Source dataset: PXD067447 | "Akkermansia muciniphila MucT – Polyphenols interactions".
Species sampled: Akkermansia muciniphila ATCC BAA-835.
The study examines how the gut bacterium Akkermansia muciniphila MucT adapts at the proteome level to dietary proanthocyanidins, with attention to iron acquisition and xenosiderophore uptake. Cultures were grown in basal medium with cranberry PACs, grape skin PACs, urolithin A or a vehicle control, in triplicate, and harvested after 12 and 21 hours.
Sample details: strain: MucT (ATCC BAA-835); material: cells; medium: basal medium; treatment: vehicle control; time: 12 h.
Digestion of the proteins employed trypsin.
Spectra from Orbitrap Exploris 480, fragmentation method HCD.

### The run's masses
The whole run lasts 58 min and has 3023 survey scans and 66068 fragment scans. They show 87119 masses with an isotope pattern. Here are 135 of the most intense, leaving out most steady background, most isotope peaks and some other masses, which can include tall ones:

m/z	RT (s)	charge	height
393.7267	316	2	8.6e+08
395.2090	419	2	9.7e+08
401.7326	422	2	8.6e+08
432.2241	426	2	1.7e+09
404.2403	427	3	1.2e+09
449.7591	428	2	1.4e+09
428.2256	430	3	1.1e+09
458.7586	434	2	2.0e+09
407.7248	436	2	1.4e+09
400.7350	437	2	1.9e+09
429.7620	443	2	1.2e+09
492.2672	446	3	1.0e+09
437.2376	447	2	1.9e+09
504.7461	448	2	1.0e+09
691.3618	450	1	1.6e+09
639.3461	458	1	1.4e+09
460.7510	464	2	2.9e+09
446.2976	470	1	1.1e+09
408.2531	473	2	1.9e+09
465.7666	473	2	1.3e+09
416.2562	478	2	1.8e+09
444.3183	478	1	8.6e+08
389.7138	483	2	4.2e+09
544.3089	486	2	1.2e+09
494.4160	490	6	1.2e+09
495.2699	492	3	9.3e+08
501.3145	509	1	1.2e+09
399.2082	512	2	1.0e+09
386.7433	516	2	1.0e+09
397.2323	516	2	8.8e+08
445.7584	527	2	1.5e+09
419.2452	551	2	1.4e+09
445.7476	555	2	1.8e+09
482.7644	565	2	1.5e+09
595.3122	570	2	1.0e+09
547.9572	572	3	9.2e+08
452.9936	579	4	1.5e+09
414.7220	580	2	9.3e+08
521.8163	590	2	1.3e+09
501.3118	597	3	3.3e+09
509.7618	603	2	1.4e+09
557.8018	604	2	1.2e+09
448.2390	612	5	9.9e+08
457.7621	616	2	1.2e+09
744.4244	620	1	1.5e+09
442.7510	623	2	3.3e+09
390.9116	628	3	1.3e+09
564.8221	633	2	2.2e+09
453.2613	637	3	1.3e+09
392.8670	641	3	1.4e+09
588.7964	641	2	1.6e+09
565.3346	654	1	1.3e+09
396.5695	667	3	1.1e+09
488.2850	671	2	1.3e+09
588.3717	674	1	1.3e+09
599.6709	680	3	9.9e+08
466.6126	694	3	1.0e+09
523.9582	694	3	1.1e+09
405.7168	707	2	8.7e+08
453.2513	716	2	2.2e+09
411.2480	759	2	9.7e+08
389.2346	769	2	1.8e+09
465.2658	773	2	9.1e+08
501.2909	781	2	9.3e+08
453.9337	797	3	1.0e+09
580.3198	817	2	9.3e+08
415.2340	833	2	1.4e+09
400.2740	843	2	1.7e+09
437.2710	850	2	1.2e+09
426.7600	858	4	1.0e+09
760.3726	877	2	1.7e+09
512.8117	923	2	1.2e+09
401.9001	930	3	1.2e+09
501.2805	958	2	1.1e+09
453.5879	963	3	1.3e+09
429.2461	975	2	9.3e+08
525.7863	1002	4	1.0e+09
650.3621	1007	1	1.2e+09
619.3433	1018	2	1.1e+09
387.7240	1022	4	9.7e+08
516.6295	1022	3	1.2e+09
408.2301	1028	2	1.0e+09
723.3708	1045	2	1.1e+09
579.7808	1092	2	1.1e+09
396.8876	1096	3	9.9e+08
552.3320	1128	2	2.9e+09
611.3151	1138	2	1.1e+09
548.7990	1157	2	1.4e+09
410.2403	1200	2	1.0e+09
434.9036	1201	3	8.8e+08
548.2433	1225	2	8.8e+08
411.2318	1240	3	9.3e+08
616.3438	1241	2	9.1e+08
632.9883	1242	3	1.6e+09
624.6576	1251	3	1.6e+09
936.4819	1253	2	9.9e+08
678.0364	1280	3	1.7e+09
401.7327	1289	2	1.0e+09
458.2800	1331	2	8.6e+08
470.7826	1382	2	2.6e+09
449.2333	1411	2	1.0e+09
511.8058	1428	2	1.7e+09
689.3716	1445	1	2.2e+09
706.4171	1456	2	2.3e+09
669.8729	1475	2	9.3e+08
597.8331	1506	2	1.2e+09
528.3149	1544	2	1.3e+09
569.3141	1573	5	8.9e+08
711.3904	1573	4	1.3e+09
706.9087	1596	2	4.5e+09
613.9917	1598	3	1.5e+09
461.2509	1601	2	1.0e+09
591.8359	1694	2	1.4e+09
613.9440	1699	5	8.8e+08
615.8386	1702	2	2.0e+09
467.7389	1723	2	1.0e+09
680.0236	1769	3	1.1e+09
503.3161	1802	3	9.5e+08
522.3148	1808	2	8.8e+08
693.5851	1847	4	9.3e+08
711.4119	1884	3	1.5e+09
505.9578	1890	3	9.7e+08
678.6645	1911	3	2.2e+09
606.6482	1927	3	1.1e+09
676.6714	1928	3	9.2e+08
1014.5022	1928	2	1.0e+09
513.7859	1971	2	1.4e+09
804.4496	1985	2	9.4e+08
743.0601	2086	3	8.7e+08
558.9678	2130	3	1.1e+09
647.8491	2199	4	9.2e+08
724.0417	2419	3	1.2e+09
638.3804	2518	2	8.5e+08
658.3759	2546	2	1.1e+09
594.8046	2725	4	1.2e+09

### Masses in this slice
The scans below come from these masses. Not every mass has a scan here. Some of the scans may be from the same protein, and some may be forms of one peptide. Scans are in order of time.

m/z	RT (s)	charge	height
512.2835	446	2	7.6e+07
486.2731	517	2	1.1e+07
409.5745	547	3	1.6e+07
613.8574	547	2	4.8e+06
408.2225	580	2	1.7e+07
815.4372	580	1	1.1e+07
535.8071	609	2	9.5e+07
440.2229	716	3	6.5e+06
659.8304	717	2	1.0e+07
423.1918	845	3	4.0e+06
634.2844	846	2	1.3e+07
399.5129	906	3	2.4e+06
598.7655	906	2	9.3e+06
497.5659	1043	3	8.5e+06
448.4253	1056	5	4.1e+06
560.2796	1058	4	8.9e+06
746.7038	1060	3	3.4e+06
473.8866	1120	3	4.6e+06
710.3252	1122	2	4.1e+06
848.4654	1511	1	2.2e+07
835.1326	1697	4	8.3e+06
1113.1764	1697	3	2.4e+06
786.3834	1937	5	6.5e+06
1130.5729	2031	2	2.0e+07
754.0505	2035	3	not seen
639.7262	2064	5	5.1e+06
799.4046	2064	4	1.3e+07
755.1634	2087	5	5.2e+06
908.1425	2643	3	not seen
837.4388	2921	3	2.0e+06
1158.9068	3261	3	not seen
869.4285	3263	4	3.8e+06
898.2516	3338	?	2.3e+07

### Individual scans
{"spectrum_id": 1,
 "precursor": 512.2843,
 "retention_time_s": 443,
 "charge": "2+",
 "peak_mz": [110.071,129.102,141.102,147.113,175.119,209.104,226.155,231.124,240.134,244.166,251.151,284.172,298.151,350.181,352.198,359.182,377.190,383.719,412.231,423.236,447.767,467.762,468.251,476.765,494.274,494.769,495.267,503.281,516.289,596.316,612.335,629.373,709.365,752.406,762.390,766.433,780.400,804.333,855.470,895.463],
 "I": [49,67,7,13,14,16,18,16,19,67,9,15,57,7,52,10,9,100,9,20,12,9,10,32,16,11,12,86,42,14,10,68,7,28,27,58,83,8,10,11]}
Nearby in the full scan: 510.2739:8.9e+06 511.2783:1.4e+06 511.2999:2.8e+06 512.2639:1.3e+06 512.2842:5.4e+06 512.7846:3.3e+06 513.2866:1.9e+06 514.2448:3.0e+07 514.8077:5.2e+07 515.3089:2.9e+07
Matches:
* EKHLNNIR (high, 90%)
Source protein: Large ribosomal subunit assembly factor BipA (bipA, B2UQ24)
Assignments:
ion	m/z
immonium H	110.07
y1	175.12
b2-H2O	240.13
internal HL	251.15
b3-H2O	377.19
y6++	383.72
y7++	447.77
precursor-H2O++	503.28
y4	516.29
y5	629.37
y6	766.43

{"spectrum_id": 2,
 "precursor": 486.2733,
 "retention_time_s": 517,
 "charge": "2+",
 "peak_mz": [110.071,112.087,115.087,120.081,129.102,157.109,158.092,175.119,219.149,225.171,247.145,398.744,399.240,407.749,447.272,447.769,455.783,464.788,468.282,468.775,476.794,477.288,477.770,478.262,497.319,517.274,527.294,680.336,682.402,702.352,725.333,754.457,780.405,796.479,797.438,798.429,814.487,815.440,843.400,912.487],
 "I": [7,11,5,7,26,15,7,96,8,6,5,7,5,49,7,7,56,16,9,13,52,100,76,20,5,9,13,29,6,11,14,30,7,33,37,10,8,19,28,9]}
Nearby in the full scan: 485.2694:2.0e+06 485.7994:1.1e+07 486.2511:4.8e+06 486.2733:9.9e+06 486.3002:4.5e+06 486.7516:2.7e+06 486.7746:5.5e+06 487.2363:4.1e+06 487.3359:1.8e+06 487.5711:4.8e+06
Matches:
* RILNANDR (very high, 99%)
Source protein: Large ribosomal subunit assembly factor BipA (bipA, B2UQ24)
Assignments:
ion	m/z
immonium R-NH3	112.09
y1-H2O	157.11
y1-NH3	158.09
y1	175.12
b4	497.32
b6	682.40
y6	702.35
b7-NH3	780.41
b7	797.44
y7	815.44

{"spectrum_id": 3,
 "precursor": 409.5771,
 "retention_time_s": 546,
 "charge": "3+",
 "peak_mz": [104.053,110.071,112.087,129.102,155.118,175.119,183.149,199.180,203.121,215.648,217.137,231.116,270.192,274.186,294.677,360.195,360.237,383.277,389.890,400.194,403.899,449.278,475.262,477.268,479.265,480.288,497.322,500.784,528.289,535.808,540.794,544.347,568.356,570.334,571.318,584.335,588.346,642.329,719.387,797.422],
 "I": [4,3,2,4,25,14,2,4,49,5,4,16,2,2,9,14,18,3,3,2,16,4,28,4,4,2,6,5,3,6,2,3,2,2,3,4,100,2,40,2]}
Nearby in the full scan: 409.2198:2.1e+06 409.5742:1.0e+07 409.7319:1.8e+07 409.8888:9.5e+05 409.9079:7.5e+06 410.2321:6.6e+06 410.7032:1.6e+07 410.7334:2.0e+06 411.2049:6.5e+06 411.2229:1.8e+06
Against scan 2, this peptide measures about 255.18 Da heavier. Shared peaks include scan 2's b4, b7 and y1.
Matches:
* RILNANDRVR (high, 90%)
Source protein: Large ribosomal subunit assembly factor BipA (bipA, B2UQ24)
Assignments:
ion	m/z
immonium R-NH3	112.09
y1	175.12
y3++	215.65
b2	270.19
y2	274.19
b3	383.28
precursor-NH3+++	403.90
b8++	477.27
y8++	479.27
b4-NH3	480.29
b4	497.32
y4-NH3	528.29
y9++	535.81
b5	568.36
y5-NH3	642.33
b7	797.42
Another precursor seems to contribute: VMLDGKR (2+, m/z 409.73): b2 231.12, y3 360.24, y4 475.26, y5 588.35, y6 719.39

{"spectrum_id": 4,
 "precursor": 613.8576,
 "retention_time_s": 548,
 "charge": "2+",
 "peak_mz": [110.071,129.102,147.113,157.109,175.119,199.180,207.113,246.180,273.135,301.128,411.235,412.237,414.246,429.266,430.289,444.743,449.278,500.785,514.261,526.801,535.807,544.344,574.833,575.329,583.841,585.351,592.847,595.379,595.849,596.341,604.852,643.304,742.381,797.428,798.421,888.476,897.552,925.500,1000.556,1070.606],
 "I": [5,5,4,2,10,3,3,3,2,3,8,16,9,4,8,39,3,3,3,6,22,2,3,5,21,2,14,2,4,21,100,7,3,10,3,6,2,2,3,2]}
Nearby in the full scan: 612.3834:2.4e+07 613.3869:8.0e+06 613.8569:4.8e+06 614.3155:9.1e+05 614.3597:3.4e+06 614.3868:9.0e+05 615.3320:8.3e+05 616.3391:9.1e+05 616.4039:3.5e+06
Same neutral mass as scan 3, in a different charge state and at about the same time. The peaks in common include that scan's b7, y1 and y9++.
Matches:
* RILNANDRVR (high, 90%)
Source protein: Large ribosomal subunit assembly factor BipA (bipA, B2UQ24)
Assignments:
ion	m/z
y1-H2O	157.11
y1	175.12
y3	430.29
b9++	526.80
y9++	535.81
precursor-H2O++	604.85
b7	797.43
y9	1070.61

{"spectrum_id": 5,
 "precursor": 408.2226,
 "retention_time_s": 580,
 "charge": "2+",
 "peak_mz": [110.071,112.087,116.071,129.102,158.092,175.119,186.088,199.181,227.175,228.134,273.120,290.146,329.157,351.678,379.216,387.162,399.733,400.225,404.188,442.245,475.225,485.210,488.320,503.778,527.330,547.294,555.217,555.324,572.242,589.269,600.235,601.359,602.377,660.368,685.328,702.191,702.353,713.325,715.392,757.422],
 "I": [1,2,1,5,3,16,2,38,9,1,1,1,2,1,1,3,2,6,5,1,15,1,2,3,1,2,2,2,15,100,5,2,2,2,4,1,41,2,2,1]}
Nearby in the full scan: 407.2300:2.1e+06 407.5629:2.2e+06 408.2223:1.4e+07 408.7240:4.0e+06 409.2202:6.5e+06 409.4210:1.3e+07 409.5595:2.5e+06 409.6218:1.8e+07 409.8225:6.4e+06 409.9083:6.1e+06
Matches:
* ILNANDR (very high, 99%)
Source protein: Large ribosomal subunit assembly factor BipA (bipA, B2UQ24)
Assignments:
ion	m/z
immonium R-NH3	112.09
y1-NH3	158.09
y1	175.12
internal NA	186.09
a2	199.18
b2	227.18
internal LN	228.13
y2-NH3	273.12
y2	290.15
y6++	351.68
y3-NH3	387.16
y3	404.19
y4	475.23
y5-NH3	572.24
y5	589.27
y6-NH3	685.33
y6	702.35
Another precursor seems to contribute: RGDLISR (2+, m/z 408.74): b3 329.16, y4 488.32, b5 555.32, y6 660.37

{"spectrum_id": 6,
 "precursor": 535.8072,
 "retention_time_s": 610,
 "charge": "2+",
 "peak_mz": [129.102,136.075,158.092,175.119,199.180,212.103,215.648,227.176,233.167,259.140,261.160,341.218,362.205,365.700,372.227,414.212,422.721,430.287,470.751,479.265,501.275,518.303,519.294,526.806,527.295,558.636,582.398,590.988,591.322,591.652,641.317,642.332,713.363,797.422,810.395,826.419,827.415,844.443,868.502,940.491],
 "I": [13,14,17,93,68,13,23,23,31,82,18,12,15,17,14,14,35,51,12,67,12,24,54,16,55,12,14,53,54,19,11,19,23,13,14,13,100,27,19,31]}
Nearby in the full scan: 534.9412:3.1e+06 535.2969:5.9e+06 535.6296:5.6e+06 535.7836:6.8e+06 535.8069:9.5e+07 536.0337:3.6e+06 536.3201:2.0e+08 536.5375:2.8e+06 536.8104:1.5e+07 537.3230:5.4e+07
Relative to scan 4, the neutral mass is about 156.10 Da lighter. Recurring here: that scan's y1 and y3. Shifted by that mass: scan 4's b7 to 641.32 (b6 here).
Matches:
* ILNANDRVR (very high, 99%)
Source protein: Large ribosomal subunit assembly factor BipA (bipA, B2UQ24)
Assignments:
ion	m/z
y1-NH3	158.09
y1	175.12
a2	199.18
b2	227.18
b3	341.22
y6++	365.70
y7-NH3++	414.21
y7++	422.72
y3	430.29
y8-NH3++	470.75
y8++	479.27
precursor-H2O++	526.81
precursor-NH3++	527.30
b6	641.32
y5-NH3	642.33
y6-NH3	713.36
b7	797.42
y7-H2O	826.42
y7-NH3	827.42
y7	844.44
y8-NH3	940.49

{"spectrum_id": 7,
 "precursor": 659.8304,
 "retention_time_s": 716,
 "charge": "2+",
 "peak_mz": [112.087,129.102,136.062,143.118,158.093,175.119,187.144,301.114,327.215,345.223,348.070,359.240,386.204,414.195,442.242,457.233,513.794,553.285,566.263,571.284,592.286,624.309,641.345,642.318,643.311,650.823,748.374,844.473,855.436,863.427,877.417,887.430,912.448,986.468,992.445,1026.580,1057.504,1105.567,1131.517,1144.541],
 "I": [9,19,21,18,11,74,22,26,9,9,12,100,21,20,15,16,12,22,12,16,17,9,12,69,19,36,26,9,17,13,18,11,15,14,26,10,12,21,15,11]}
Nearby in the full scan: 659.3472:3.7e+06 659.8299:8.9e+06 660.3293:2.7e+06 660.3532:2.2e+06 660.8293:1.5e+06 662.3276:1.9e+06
Matches:
* AVRDEGVGAMASR (very high, 99%)
Source protein: 8-amino-7-oxononanoate synthase (Amuc_1393, B2UKU4)
Assignments:
ion	m/z
immonium R-NH3	112.09
a2	143.12
y1-NH3	158.09
y1	175.12
b3	327.22
b4	442.24
y11-NH3++	566.26
b5	571.28
y6	592.29
y12++	624.31
precursor-H2O++	650.82
y8	748.37
b9	855.44
y9	877.42
b10	986.47
y10	992.45
b11	1057.50
y11-NH3	1131.52
b12	1144.54

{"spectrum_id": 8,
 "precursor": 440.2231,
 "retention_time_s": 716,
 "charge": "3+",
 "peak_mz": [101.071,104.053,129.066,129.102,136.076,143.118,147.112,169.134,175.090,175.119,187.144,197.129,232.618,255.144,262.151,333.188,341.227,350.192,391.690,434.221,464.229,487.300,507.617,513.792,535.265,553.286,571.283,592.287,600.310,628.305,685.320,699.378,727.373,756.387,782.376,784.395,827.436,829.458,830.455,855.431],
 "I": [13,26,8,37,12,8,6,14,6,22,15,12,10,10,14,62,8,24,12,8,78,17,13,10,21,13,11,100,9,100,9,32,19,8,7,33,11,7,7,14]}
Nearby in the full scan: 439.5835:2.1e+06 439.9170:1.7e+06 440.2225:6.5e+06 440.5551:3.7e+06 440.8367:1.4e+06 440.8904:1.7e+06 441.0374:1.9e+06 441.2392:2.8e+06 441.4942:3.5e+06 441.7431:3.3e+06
Same neutral mass as scan 7, in a different charge state and at about the same time. The peaks in common include scan 7's b5, b9, y1 and y6.
Matches:
* AVRDEGVGAMASR (very high, 99%)
Source protein: 8-amino-7-oxononanoate synthase (Amuc_1393, B2UKU4)
Assignments:
ion	m/z
internal GA-CO	101.07
immonium M	104.05
internal GA	129.07
a2	143.12
y1	175.12
y4++	232.62
y2	262.15
y3	333.19
precursor-H2O+++	434.22
y4	464.23
y5	535.27
b5	571.28
y6	592.29
a6	600.31
b6	628.31
a7	699.38
b7	727.37
b8	784.40
a9	827.44
b9	855.43

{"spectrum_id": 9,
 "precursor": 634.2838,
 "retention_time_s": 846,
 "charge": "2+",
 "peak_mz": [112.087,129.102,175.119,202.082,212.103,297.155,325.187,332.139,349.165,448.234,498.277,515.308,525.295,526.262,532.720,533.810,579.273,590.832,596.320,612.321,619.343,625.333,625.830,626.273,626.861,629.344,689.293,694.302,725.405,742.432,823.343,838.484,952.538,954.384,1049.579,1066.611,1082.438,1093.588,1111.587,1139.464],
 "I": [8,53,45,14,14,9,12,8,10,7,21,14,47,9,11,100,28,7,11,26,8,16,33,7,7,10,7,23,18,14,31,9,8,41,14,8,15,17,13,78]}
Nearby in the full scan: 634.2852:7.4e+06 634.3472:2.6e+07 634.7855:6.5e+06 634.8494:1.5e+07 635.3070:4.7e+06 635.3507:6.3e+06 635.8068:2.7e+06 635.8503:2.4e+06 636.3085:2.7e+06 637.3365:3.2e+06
Matches:
* KGQMEDMVC[Propionamide]R (high, 90%)
Source protein: Large ribosomal subunit assembly factor BipA (bipA, B2UQ24)
Assignments:
ion	m/z
immonium R-NH3	112.09
y1	175.12
b3-NH3	297.16
y2-NH3	332.14
y2	349.17
y3	448.23
y8-H2O++	532.72
y4	579.27
b6	689.29
y5	694.30
y6	823.34
y7	954.38
y8	1082.44
y9	1139.46

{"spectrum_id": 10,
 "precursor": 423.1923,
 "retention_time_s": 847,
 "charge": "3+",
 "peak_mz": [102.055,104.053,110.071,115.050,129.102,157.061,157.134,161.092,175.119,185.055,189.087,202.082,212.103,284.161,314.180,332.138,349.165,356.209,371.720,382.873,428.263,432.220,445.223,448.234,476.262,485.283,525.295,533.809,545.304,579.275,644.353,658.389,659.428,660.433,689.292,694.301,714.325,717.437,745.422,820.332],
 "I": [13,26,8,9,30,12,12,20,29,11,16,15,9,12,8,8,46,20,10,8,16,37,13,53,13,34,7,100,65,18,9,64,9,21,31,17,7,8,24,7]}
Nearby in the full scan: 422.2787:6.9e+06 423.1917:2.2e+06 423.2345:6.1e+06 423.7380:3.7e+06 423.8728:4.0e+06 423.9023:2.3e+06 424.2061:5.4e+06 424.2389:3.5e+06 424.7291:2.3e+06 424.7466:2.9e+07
Same neutral mass as scan 9, in a different charge state and at about the same time. Recurring here: scan 9's b6, y1, y2, y3, y4 and y5.
Matches:
* KGQMEDMVC[Propionamide]R (high, 90%)
Source protein: Large ribosomal subunit assembly factor BipA (bipA, B2UQ24)
Assignments:
ion	m/z
immonium E	102.06
immonium M	104.05
y1	175.12
b3	314.18
y2-NH3	332.14
y2	349.17
b4	445.22
y3	448.23
y4	579.28
b6	689.29
y5	694.30
b7	820.33

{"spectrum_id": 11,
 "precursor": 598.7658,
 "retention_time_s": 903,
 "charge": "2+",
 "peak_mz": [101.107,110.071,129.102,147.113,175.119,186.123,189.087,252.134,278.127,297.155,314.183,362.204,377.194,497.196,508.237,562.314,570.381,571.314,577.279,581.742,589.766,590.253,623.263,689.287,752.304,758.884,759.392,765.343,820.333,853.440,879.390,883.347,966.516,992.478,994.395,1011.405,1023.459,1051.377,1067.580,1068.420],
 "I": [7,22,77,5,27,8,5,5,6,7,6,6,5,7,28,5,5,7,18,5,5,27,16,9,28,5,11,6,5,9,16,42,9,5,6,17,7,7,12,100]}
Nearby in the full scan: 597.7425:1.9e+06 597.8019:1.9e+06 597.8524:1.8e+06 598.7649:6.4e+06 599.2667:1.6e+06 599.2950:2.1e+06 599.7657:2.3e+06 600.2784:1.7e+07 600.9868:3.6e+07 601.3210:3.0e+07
Compared with scan 9, this peptide measures about 71.04 Da lighter. Shared peaks include scan 9's b6 and y1. Moved by the same mass: that scan's y2 to 278.13, y3 to 377.19, y4 to 508.24, y5 to 623.26, y6 to 752.30.
Matches:
* KGQMEDMVCR (very high, 99%)
Source protein: Large ribosomal subunit assembly factor BipA (bipA, B2UQ24)
Assignments:
ion	m/z
a1	101.11
y1	175.12
b2	186.12
y2	278.13
b3-NH3	297.16
b3	314.18
y3	377.19
y8-H2O++	497.20
y4	508.24
precursor-H2O++	589.77
precursor-NH3++	590.25
y5	623.26
b6	689.29
y6	752.30
b7	820.33
y7	883.35
y8	1011.41
y9	1068.42

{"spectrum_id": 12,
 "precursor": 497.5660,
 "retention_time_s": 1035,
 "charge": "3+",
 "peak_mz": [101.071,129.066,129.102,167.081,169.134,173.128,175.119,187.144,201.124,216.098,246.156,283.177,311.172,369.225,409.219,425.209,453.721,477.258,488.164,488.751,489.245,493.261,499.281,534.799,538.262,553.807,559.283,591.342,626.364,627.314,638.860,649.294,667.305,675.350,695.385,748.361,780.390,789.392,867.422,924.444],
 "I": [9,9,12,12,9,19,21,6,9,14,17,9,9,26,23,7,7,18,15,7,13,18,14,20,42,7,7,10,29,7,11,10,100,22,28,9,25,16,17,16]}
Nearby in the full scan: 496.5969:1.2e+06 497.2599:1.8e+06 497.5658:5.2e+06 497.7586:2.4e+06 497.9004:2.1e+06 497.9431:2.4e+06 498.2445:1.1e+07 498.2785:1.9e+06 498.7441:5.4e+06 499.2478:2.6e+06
Matches:
* QMDMPVNPC[Propionamide]KEK (very low, 35%)
Source protein: Large ribosomal subunit assembly factor BipA (bipA, B2UQ24), if the peptide is right
Assignments:
ion	m/z
a1	101.07
y1-H2O	129.10
b4-H2O	488.16
y8++	493.26
y5	675.35
y6	789.39

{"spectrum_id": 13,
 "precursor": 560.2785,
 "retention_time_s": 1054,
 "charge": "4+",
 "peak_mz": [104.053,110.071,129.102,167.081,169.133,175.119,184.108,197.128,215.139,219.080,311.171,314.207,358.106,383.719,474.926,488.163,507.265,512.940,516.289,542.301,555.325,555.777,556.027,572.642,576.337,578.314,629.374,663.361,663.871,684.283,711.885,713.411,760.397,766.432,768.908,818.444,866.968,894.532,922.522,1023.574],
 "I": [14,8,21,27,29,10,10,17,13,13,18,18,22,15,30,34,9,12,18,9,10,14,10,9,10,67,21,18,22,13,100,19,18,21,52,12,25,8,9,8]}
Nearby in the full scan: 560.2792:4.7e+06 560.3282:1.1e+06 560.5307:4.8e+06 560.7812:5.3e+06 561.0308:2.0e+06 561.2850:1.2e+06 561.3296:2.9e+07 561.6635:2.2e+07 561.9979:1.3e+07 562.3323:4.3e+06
Compared with scan 1, the neutral mass is about 1214.53 Da heavier. Recurring here: scan 1's y1, y4, y5, y6 and y6++.
Matches:
* QMDMPVNPC[Propionamide]KEKHLNNIR (high, 90%)
Source protein: Large ribosomal subunit assembly factor BipA (bipA, B2UQ24)
Assignments:
ion	m/z
immonium M	104.05
immonium H	110.07
internal PV-CO	169.13
y1	175.12
internal PV	197.13
internal PVN	311.17
b3-NH3	358.11
y6++	383.72
y11+++	474.93
b4-H2O	488.16
y12+++	512.94
y4	516.29
precursor-H2O++++	555.78
precursor-NH3++++	556.03
y9++	576.34
y14+++	578.31
y5	629.37
y10++	663.36
b6-H2O	684.28
y11++	711.89
y12-NH3++	760.40
y6	766.43
y12++	768.91
y13++	818.44
y14++	866.97
y7	894.53
y8	1023.57

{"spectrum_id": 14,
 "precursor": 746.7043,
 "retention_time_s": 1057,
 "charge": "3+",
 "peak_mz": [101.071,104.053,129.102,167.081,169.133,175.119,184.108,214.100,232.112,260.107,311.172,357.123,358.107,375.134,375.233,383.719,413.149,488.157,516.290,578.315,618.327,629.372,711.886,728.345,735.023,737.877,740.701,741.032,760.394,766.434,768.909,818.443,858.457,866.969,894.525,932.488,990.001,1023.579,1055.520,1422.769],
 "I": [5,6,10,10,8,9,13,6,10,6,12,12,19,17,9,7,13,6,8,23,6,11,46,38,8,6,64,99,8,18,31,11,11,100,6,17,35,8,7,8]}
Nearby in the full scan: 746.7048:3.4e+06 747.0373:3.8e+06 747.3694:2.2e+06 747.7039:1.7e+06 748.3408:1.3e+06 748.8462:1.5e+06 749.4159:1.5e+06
Same neutral mass as scan 13, in a different charge state and at about the same time. Shared peaks include that scan's y6, y6++, y7, y8, y11++, y12++, y13++ and y14++.
Matches:
* QMDMPVNPC[Propionamide]KEKHLNNIR (moderate, 70%)
Source protein: Large ribosomal subunit assembly factor BipA (bipA, B2UQ24), if the peptide is right
Assignments:
ion	m/z
a1	101.07
immonium M	104.05
y1	175.12
a2	232.11
b2	260.11
internal PVN	311.17
b3-H2O	357.12
b3-NH3	358.11
b3	375.13
y6++	383.72
y4	516.29
y5	629.37
y11++	711.89
precursor-H2O+++	740.70
precursor-NH3+++	741.03
y12-NH3++	760.39
y6	766.43
y12++	768.91
y13++	818.44
y14-NH3++	858.46
y14++	866.97
y7	894.53
y15++	932.49
y16++	990.00
y8	1023.58
y17++	1055.52
y11	1422.77

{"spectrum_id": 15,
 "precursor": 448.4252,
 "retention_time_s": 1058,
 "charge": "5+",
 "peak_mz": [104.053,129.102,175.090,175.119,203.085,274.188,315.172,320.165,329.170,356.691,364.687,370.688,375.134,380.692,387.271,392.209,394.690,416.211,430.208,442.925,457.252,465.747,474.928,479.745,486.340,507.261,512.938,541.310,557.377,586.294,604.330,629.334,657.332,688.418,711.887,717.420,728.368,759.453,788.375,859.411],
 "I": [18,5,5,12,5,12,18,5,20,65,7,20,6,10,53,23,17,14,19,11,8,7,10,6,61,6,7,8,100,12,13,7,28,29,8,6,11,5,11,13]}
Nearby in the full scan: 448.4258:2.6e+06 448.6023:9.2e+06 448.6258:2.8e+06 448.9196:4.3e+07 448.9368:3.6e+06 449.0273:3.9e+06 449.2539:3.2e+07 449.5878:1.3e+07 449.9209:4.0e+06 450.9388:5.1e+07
Matches:
* DDKEMFDPASVKMQEVIVR selected as M+1 (very low, 25%)
* QMDMPVNPC[Propionamide]KEKHLNNIR (very low, 15%)
More than one peptide fits the precursor and some of the fragments.
Assignments for the leading candidate:
ion	m/z
immonium M	104.05
y1	175.12
y2	274.19
y3	387.27
y4	486.34

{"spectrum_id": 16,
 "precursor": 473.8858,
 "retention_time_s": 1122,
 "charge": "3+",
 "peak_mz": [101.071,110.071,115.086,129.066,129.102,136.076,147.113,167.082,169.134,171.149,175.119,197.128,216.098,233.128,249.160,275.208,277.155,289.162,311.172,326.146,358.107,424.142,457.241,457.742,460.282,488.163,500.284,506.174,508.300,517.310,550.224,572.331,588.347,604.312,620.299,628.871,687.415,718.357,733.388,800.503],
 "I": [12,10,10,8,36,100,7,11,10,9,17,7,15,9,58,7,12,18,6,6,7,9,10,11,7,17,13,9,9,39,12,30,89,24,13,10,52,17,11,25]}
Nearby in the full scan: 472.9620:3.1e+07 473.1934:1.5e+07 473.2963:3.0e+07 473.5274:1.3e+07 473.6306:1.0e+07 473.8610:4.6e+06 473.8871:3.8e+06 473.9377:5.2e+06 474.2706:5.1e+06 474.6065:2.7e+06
Matches:
* QMDMPVNPCKEK (high, 90%)
Source protein: Large ribosomal subunit assembly factor BipA (bipA, B2UQ24)
Assignments:
ion	m/z
a1	101.07
y1-H2O	129.10
y1	147.11
b3-NH3	358.11
y8++	457.74
b4-H2O	488.16
b4	506.17
y5	604.31
y6	718.36

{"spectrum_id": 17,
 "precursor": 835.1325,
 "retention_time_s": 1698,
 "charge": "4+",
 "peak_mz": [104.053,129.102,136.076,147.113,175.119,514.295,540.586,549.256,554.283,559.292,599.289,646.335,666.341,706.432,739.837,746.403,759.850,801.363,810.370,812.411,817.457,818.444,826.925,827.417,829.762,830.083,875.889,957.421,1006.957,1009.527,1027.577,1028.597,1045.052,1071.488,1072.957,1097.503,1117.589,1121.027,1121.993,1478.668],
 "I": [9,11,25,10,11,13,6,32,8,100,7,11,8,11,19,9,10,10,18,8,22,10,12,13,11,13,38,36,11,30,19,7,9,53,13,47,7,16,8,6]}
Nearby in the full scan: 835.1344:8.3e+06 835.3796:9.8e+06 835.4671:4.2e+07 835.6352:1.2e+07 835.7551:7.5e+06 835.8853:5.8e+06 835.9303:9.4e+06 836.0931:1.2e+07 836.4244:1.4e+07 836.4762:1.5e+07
Matches:
* RDENDRLTEPYETMYVEVPDEHANGVMK (high, 90%)
Source protein: Large ribosomal subunit assembly factor BipA (bipA, B2UQ24)
Assignments:
ion	m/z
immonium M	104.05
y1-H2O	129.10
immonium Y	136.08
y1	147.11
b13+++	540.59
y10++	549.26
b12++	759.85
b13-H2O++	801.36
b13++	810.37
b14++	875.89
b15++	957.42
b16++	1006.96
b17++	1071.49
y10	1097.50

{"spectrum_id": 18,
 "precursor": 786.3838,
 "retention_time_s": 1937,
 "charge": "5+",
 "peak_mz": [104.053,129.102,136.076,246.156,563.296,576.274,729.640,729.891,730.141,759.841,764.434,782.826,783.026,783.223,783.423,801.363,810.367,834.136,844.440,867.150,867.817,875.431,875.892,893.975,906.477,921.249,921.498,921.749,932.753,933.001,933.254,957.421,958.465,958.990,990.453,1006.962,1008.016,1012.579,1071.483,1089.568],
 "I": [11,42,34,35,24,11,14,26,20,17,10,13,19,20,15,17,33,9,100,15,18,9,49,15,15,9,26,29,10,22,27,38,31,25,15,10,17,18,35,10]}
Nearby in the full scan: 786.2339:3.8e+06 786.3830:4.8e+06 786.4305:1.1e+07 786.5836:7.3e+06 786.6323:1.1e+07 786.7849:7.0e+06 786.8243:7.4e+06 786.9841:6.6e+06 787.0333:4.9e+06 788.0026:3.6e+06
Relative to scan 17, this peptide measures about 590.38 Da heavier. Recurring here: scan 17's b12++, b13++, b14++, b15++, b16++ and b17++. Shifted by that mass, divided by the ion's charge: that scan's y10++ to 844.44 (y15++ here).
Matches:
* RDENDRLTEPYETMYVEVPDEHANGVMKLLHAR (high, 90%)
Source protein: Large ribosomal subunit assembly factor BipA (bipA, B2UQ24)
Assignments:
ion	m/z
immonium M	104.05
immonium Y	136.08
y2	246.16
y15+++	563.30
y13-NH3++	729.89
b12++	759.84
b13-H2O++	801.36
b13++	810.37
y15++	844.44
b14++	875.89
y16++	893.98
b15++	957.42
b16++	1006.96
y18++	1008.02
b17++	1071.48
y19++	1089.57

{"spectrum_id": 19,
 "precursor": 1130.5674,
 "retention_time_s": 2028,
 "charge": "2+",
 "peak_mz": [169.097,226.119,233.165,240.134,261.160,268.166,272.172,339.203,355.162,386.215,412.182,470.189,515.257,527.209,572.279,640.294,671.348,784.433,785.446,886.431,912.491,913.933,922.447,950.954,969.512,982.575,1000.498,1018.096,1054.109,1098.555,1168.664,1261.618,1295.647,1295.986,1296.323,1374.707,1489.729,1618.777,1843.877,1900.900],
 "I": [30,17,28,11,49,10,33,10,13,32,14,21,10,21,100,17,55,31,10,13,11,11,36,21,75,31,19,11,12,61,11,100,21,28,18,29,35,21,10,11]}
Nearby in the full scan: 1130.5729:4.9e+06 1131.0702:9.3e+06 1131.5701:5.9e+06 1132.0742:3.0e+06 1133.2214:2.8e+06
Matches:
* LFVGPQEDIYEGQIVGENPR (very high, 99%)
Source protein: Large ribosomal subunit assembly factor BipA (bipA, B2UQ24)
Assignments:
ion	m/z
internal PQ	226.12
a2	233.17
b2	261.16
y2	272.17
internal PQE	355.16
y3	386.22
internal GPQE	412.18
internal PQED	470.19
y4	515.26
y5	572.28
y6	671.35
y7	784.43
b8	886.43
y8	912.49
y16-NH3++	913.93
y16++	922.45
y17++	950.95
y9	969.51
y18++	1000.50
y10	1098.56
y11	1261.62
y12	1374.71
y13	1489.73
y14	1618.78
y16	1843.88
y17	1900.90

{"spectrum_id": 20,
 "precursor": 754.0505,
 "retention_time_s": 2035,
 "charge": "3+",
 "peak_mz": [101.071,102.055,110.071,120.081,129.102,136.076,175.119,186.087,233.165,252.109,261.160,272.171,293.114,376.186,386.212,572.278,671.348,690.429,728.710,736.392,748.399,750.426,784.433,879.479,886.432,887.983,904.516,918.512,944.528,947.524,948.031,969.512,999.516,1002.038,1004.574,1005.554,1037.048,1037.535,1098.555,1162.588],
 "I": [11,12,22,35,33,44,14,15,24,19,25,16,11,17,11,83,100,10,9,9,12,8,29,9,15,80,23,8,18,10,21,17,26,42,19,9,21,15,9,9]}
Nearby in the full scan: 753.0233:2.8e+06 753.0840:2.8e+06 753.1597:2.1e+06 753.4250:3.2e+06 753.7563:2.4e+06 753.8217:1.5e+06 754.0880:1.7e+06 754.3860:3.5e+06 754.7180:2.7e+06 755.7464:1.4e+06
Same neutral mass as scan 19, at another charge and at about the same time. Shared peaks include scan 19's b8, y2, y3, y5, y6, y7, y9 and y10.
Matches:
* LFVGPQEDIYEGQIVGENPR (very high, 99%)
Source protein: Large ribosomal subunit assembly factor BipA (bipA, B2UQ24)
Assignments:
ion	m/z
immonium Q	101.07
immonium E	102.06
immonium F	120.08
immonium Y	136.08
y1	175.12
internal GQ	186.09
a2	233.17
b2	261.16
y2	272.17
internal YE	293.11
y3	386.21
y5	572.28
y6	671.35
y7	784.43
b8	886.43
y9	969.51
b9	999.52
y10	1098.56
b10	1162.59

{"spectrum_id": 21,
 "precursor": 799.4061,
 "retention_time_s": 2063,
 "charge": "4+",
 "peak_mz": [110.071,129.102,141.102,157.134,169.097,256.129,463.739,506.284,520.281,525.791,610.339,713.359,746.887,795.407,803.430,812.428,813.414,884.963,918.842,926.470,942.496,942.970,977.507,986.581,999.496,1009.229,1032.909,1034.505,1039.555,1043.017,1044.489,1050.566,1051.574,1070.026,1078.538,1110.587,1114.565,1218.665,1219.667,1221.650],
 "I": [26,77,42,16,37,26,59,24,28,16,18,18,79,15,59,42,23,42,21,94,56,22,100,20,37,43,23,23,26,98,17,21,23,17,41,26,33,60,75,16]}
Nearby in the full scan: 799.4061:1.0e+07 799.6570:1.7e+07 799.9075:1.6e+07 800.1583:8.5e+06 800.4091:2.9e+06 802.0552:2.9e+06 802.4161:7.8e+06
Matches:
* LADGREAVNLASNDYLGLAHHPSLAEAFSR (high, 90%)
Source protein: 8-amino-7-oxononanoate synthase (Amuc_1393, B2UKU4)
Assignments:
ion	m/z
immonium H	110.07
a2	157.13
b9++	463.74
b10++	520.28
b7	713.36
y14++	746.89
b8-NH3	795.41
y15++	803.43
b8	812.43
y16++	884.96
b9	926.47
y9	977.51
y18++	999.50
y19-NH3++	1034.51
b10	1039.56
y19++	1043.02
y20-NH3++	1070.03
y20++	1078.54
b11	1110.59
y10	1114.57

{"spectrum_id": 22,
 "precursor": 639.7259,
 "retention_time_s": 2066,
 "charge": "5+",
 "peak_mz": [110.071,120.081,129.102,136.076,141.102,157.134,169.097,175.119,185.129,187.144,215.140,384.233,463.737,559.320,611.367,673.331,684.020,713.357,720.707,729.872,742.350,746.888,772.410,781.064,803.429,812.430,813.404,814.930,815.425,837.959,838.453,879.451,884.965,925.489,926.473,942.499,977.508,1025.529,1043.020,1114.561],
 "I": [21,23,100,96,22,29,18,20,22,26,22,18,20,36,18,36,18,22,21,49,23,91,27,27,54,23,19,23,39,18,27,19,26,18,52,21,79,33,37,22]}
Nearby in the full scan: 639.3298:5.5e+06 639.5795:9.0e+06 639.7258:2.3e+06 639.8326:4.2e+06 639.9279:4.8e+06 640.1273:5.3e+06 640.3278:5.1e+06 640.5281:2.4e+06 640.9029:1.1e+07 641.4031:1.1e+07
The same neutral mass as scan 21, at another charge and at about the same time. Recurring here: scan 21's b9, b9++, y9, y10, y14++, y15++, y16++ and y19++.
Matches:
* LADGREAVNLASNDYLGLAHHPSLAEAFSR (high, 90%)
Source protein: 8-amino-7-oxononanoate synthase (Amuc_1393, B2UKU4)
Assignments:
ion	m/z
immonium H	110.07
immonium F	120.08
immonium Y	136.08
a2	157.13
y1	175.12
b2	185.13
b9++	463.74
b7	713.36
y14++	746.89
y15++	803.43
b8	812.43
y16++	884.97
b9	926.47
y9	977.51
y19++	1043.02
y10	1114.56

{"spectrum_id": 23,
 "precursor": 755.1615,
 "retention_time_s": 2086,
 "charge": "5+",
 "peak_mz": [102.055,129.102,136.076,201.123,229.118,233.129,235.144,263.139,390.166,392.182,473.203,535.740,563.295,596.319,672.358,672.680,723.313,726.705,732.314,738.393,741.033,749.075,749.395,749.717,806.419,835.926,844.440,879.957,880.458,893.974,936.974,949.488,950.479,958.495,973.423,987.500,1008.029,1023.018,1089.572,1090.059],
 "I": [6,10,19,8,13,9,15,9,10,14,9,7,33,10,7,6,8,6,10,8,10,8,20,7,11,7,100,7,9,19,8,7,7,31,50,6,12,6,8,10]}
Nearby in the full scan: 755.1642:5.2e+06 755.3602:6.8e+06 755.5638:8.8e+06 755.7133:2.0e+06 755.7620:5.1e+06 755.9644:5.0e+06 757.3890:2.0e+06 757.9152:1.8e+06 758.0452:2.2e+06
Relative to scan 18, the neutral mass is about 156.11 Da lighter. Recurring here: that scan's y15++, y15+++, y16++, y18++ and y19++. Moved by the same mass, divided by the ion's charge: that scan's b13++ to 732.31 (b12++ here).
Matches:
* DENDRLTEPYETMYVEVPDEHANGVMKLLHAR (high, 90%)
Source protein: Large ribosomal subunit assembly factor BipA (bipA, B2UQ24)
Assignments:
ion	m/z
immonium E	102.06
immonium Y	136.08
internal VE-CO	201.12
internal VE	229.12
internal YV-CO	235.14
internal YV	263.14
internal EPY	390.17
internal YVE	392.18
b9++	535.74
y15+++	563.30
y16+++	596.32
y18+++	672.36
b12-H2O++	723.31
y19+++	726.71
b12++	732.31
y13++	738.39
y15-NH3++	835.93
y15++	844.44
y16++	893.97
y17-H2O++	949.49
y17++	958.50
b8	973.42
y18++	1008.03
y19++	1089.57

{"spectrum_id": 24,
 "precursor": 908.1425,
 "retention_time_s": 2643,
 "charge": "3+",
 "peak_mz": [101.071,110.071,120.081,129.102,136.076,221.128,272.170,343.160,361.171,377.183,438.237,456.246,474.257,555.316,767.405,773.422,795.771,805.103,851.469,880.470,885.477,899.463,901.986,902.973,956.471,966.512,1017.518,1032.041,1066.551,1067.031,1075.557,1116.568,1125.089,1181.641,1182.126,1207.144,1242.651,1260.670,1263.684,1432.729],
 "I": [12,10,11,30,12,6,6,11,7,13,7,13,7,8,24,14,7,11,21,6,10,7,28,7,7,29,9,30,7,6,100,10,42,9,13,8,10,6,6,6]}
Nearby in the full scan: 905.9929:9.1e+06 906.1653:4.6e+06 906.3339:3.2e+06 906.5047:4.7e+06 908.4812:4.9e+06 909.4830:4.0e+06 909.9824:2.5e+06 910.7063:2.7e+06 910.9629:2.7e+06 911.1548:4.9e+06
Matches:
* TTGTLVSMETGVSTPFALVALEERGR (high, 90%)
Source protein: Large ribosomal subunit assembly factor BipA (bipA, B2UQ24)
Assignments:
ion	m/z
immonium F	120.08
b4-H2O	343.16
b4	361.17
b5-H2O	456.25
b5	474.26
b6-H2O	555.32
y14++	773.42
y16++	851.47
y17++	901.99
y18++	966.51
y19++	1032.04
y20-H2O++	1066.55
y20-NH3++	1067.03
y20++	1075.56
y21-NH3++	1116.57
y21++	1125.09
y22++	1181.64
y24++	1260.67

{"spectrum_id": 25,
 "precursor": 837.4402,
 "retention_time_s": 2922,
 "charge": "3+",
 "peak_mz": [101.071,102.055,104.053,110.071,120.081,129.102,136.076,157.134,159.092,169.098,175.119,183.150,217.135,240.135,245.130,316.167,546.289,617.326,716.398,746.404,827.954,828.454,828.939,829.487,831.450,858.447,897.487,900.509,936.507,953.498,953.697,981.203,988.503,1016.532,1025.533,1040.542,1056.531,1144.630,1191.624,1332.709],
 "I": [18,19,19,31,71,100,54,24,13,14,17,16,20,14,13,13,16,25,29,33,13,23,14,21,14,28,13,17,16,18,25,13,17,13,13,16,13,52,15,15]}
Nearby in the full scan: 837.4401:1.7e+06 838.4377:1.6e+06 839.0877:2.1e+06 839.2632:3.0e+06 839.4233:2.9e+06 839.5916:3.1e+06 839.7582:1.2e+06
Matches:
* TTGTLVSMETGVSTPFALVALEER selected as M+1 (high, 90%)
Source protein: Large ribosomal subunit assembly factor BipA (bipA, B2UQ24)
Assignments:
ion	m/z
immonium E	102.06
immonium M	104.05
immonium F	120.08
y1	175.12
internal PFA	316.17
y4	546.29
y5	617.33
y6	716.40
y7	829.49
y8	900.51
y10	1144.63
y12	1332.71

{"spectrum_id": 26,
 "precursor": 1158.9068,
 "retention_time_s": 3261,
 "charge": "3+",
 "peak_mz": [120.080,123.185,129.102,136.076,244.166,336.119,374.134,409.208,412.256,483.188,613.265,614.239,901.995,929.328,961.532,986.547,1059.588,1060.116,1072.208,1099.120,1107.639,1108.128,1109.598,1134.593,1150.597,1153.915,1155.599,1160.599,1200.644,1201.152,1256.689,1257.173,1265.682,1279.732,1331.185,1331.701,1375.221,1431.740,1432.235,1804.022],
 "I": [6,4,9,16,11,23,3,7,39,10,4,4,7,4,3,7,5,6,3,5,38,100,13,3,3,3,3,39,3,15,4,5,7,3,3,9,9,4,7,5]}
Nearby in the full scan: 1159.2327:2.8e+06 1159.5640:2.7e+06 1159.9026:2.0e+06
Matches:
* DGYFMNSMEGEPPVDCTPLLFKIVEHIPAPK (low, 60%)
Source protein: Large ribosomal subunit assembly factor BipA (bipA, B2UQ24), if the peptide is right
Assignments:
ion	m/z
immonium F	120.08
y1-H2O	129.10
immonium Y	136.08
y2	244.17
b3	336.12
internal PPVD	409.21
y4	412.26
b4	483.19
internal PPVDCT	613.27
y22++	1200.64

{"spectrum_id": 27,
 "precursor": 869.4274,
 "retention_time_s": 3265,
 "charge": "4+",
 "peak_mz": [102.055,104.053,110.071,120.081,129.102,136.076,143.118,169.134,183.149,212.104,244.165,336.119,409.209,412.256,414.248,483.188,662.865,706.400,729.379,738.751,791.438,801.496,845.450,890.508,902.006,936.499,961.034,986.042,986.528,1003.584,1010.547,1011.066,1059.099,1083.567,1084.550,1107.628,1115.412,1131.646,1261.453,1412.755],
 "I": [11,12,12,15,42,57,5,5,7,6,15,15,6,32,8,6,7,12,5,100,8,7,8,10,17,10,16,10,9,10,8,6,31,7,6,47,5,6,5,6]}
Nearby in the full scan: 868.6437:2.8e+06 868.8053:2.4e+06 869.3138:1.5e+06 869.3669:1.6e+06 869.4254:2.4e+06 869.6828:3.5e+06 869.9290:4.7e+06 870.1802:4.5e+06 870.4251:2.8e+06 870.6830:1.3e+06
Matches:
* DGYFMNSMEGEPPVDCTPLLFKIVEHIPAPK (high, 90%)
Source protein: Large ribosomal subunit assembly factor BipA (bipA, B2UQ24)
Assignments:
ion	m/z
immonium E	102.06
immonium M	104.05
immonium H	110.07
immonium F	120.08
y1-H2O	129.10
immonium Y	136.08
y2	244.17
b3	336.12
internal PPVD	409.21
y4	412.26
b4	483.19
y19+++	706.40
y20+++	738.75
y7	791.44
y14++	801.50
y8	890.51
y17++	961.03
y9	1003.58
y19++	1059.10
y20++	1107.63
b11	1261.45

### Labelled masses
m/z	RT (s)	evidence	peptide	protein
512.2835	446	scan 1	EKHLNNIR	bipA
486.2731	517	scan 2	RILNANDR	bipA
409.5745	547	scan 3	RILNANDRVR	bipA
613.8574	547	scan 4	RILNANDRVR	bipA
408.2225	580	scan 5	ILNANDR	bipA
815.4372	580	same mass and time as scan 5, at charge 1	ILNANDR	bipA
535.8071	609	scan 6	ILNANDRVR	bipA
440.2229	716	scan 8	AVRDEGVGAMASR	8-amino-7-oxononanoate synthase (B2UKU4)
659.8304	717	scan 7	AVRDEGVGAMASR	8-amino-7-oxononanoate synthase (B2UKU4)
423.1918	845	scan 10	KGQMEDMVC[Propionamide]R	bipA
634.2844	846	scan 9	KGQMEDMVC[Propionamide]R	bipA
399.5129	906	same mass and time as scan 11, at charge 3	KGQMEDMVCR	bipA
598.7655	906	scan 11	KGQMEDMVCR	bipA
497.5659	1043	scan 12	QMDMPVNPC[Propionamide]KEK (only a guess)	bipA, if the peptide is right
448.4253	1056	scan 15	DDKEMFDPASVKMQEVIVR selected as M+1 (only a guess)	-
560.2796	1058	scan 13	QMDMPVNPC[Propionamide]KEKHLNNIR	bipA
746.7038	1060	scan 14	QMDMPVNPC[Propionamide]KEKHLNNIR (uncertain)	bipA, if the peptide is right
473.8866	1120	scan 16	QMDMPVNPCKEK	bipA
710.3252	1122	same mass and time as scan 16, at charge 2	QMDMPVNPCKEK	bipA
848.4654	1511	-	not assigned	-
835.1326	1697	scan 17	RDENDRLTEPYETMYVEVPDEHANGVMK	bipA
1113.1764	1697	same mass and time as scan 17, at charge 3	RDENDRLTEPYETMYVEVPDEHANGVMK	bipA
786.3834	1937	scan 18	RDENDRLTEPYETMYVEVPDEHANGVMKLLHAR	bipA
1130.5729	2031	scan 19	LFVGPQEDIYEGQIVGENPR	bipA
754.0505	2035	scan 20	LFVGPQEDIYEGQIVGENPR	bipA
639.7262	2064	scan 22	LADGREAVNLASNDYLGLAHHPSLAEAFSR	8-amino-7-oxononanoate synthase (B2UKU4)
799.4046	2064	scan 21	LADGREAVNLASNDYLGLAHHPSLAEAFSR	8-amino-7-oxononanoate synthase (B2UKU4)
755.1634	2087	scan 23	DENDRLTEPYETMYVEVPDEHANGVMKLLHAR	bipA
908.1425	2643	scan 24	TTGTLVSMETGVSTPFALVALEERGR	bipA
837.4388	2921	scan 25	TTGTLVSMETGVSTPFALVALEER selected as M+1	bipA
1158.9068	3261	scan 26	DGYFMNSMEGEPPVDCTPLLFKIVEHIPAPK (uncertain)	bipA, if the peptide is right
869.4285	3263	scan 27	DGYFMNSMEGEPPVDCTPLLFKIVEHIPAPK	bipA
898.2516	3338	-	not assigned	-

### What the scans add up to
- Scans 1, 2, 3, 4, 5, 6, 9, 10, 11, 13, 16, 17, 18, 19, 20, 23, 24, 25 and 27: 15 peptides of Large ribosomal subunit assembly factor BipA (bipA, B2UQ24). These scans cover residues 171-201, 395-437, 489-552 and 595-604 of its 611 residues. Scans 12, 14 and 26 may belong here too.
- Scans 7, 8, 21 and 22: 2 peptides of 8-amino-7-oxononanoate synthase (Amuc_1393, B2UKU4). These scans cover residues 33-75 of its 387 residues.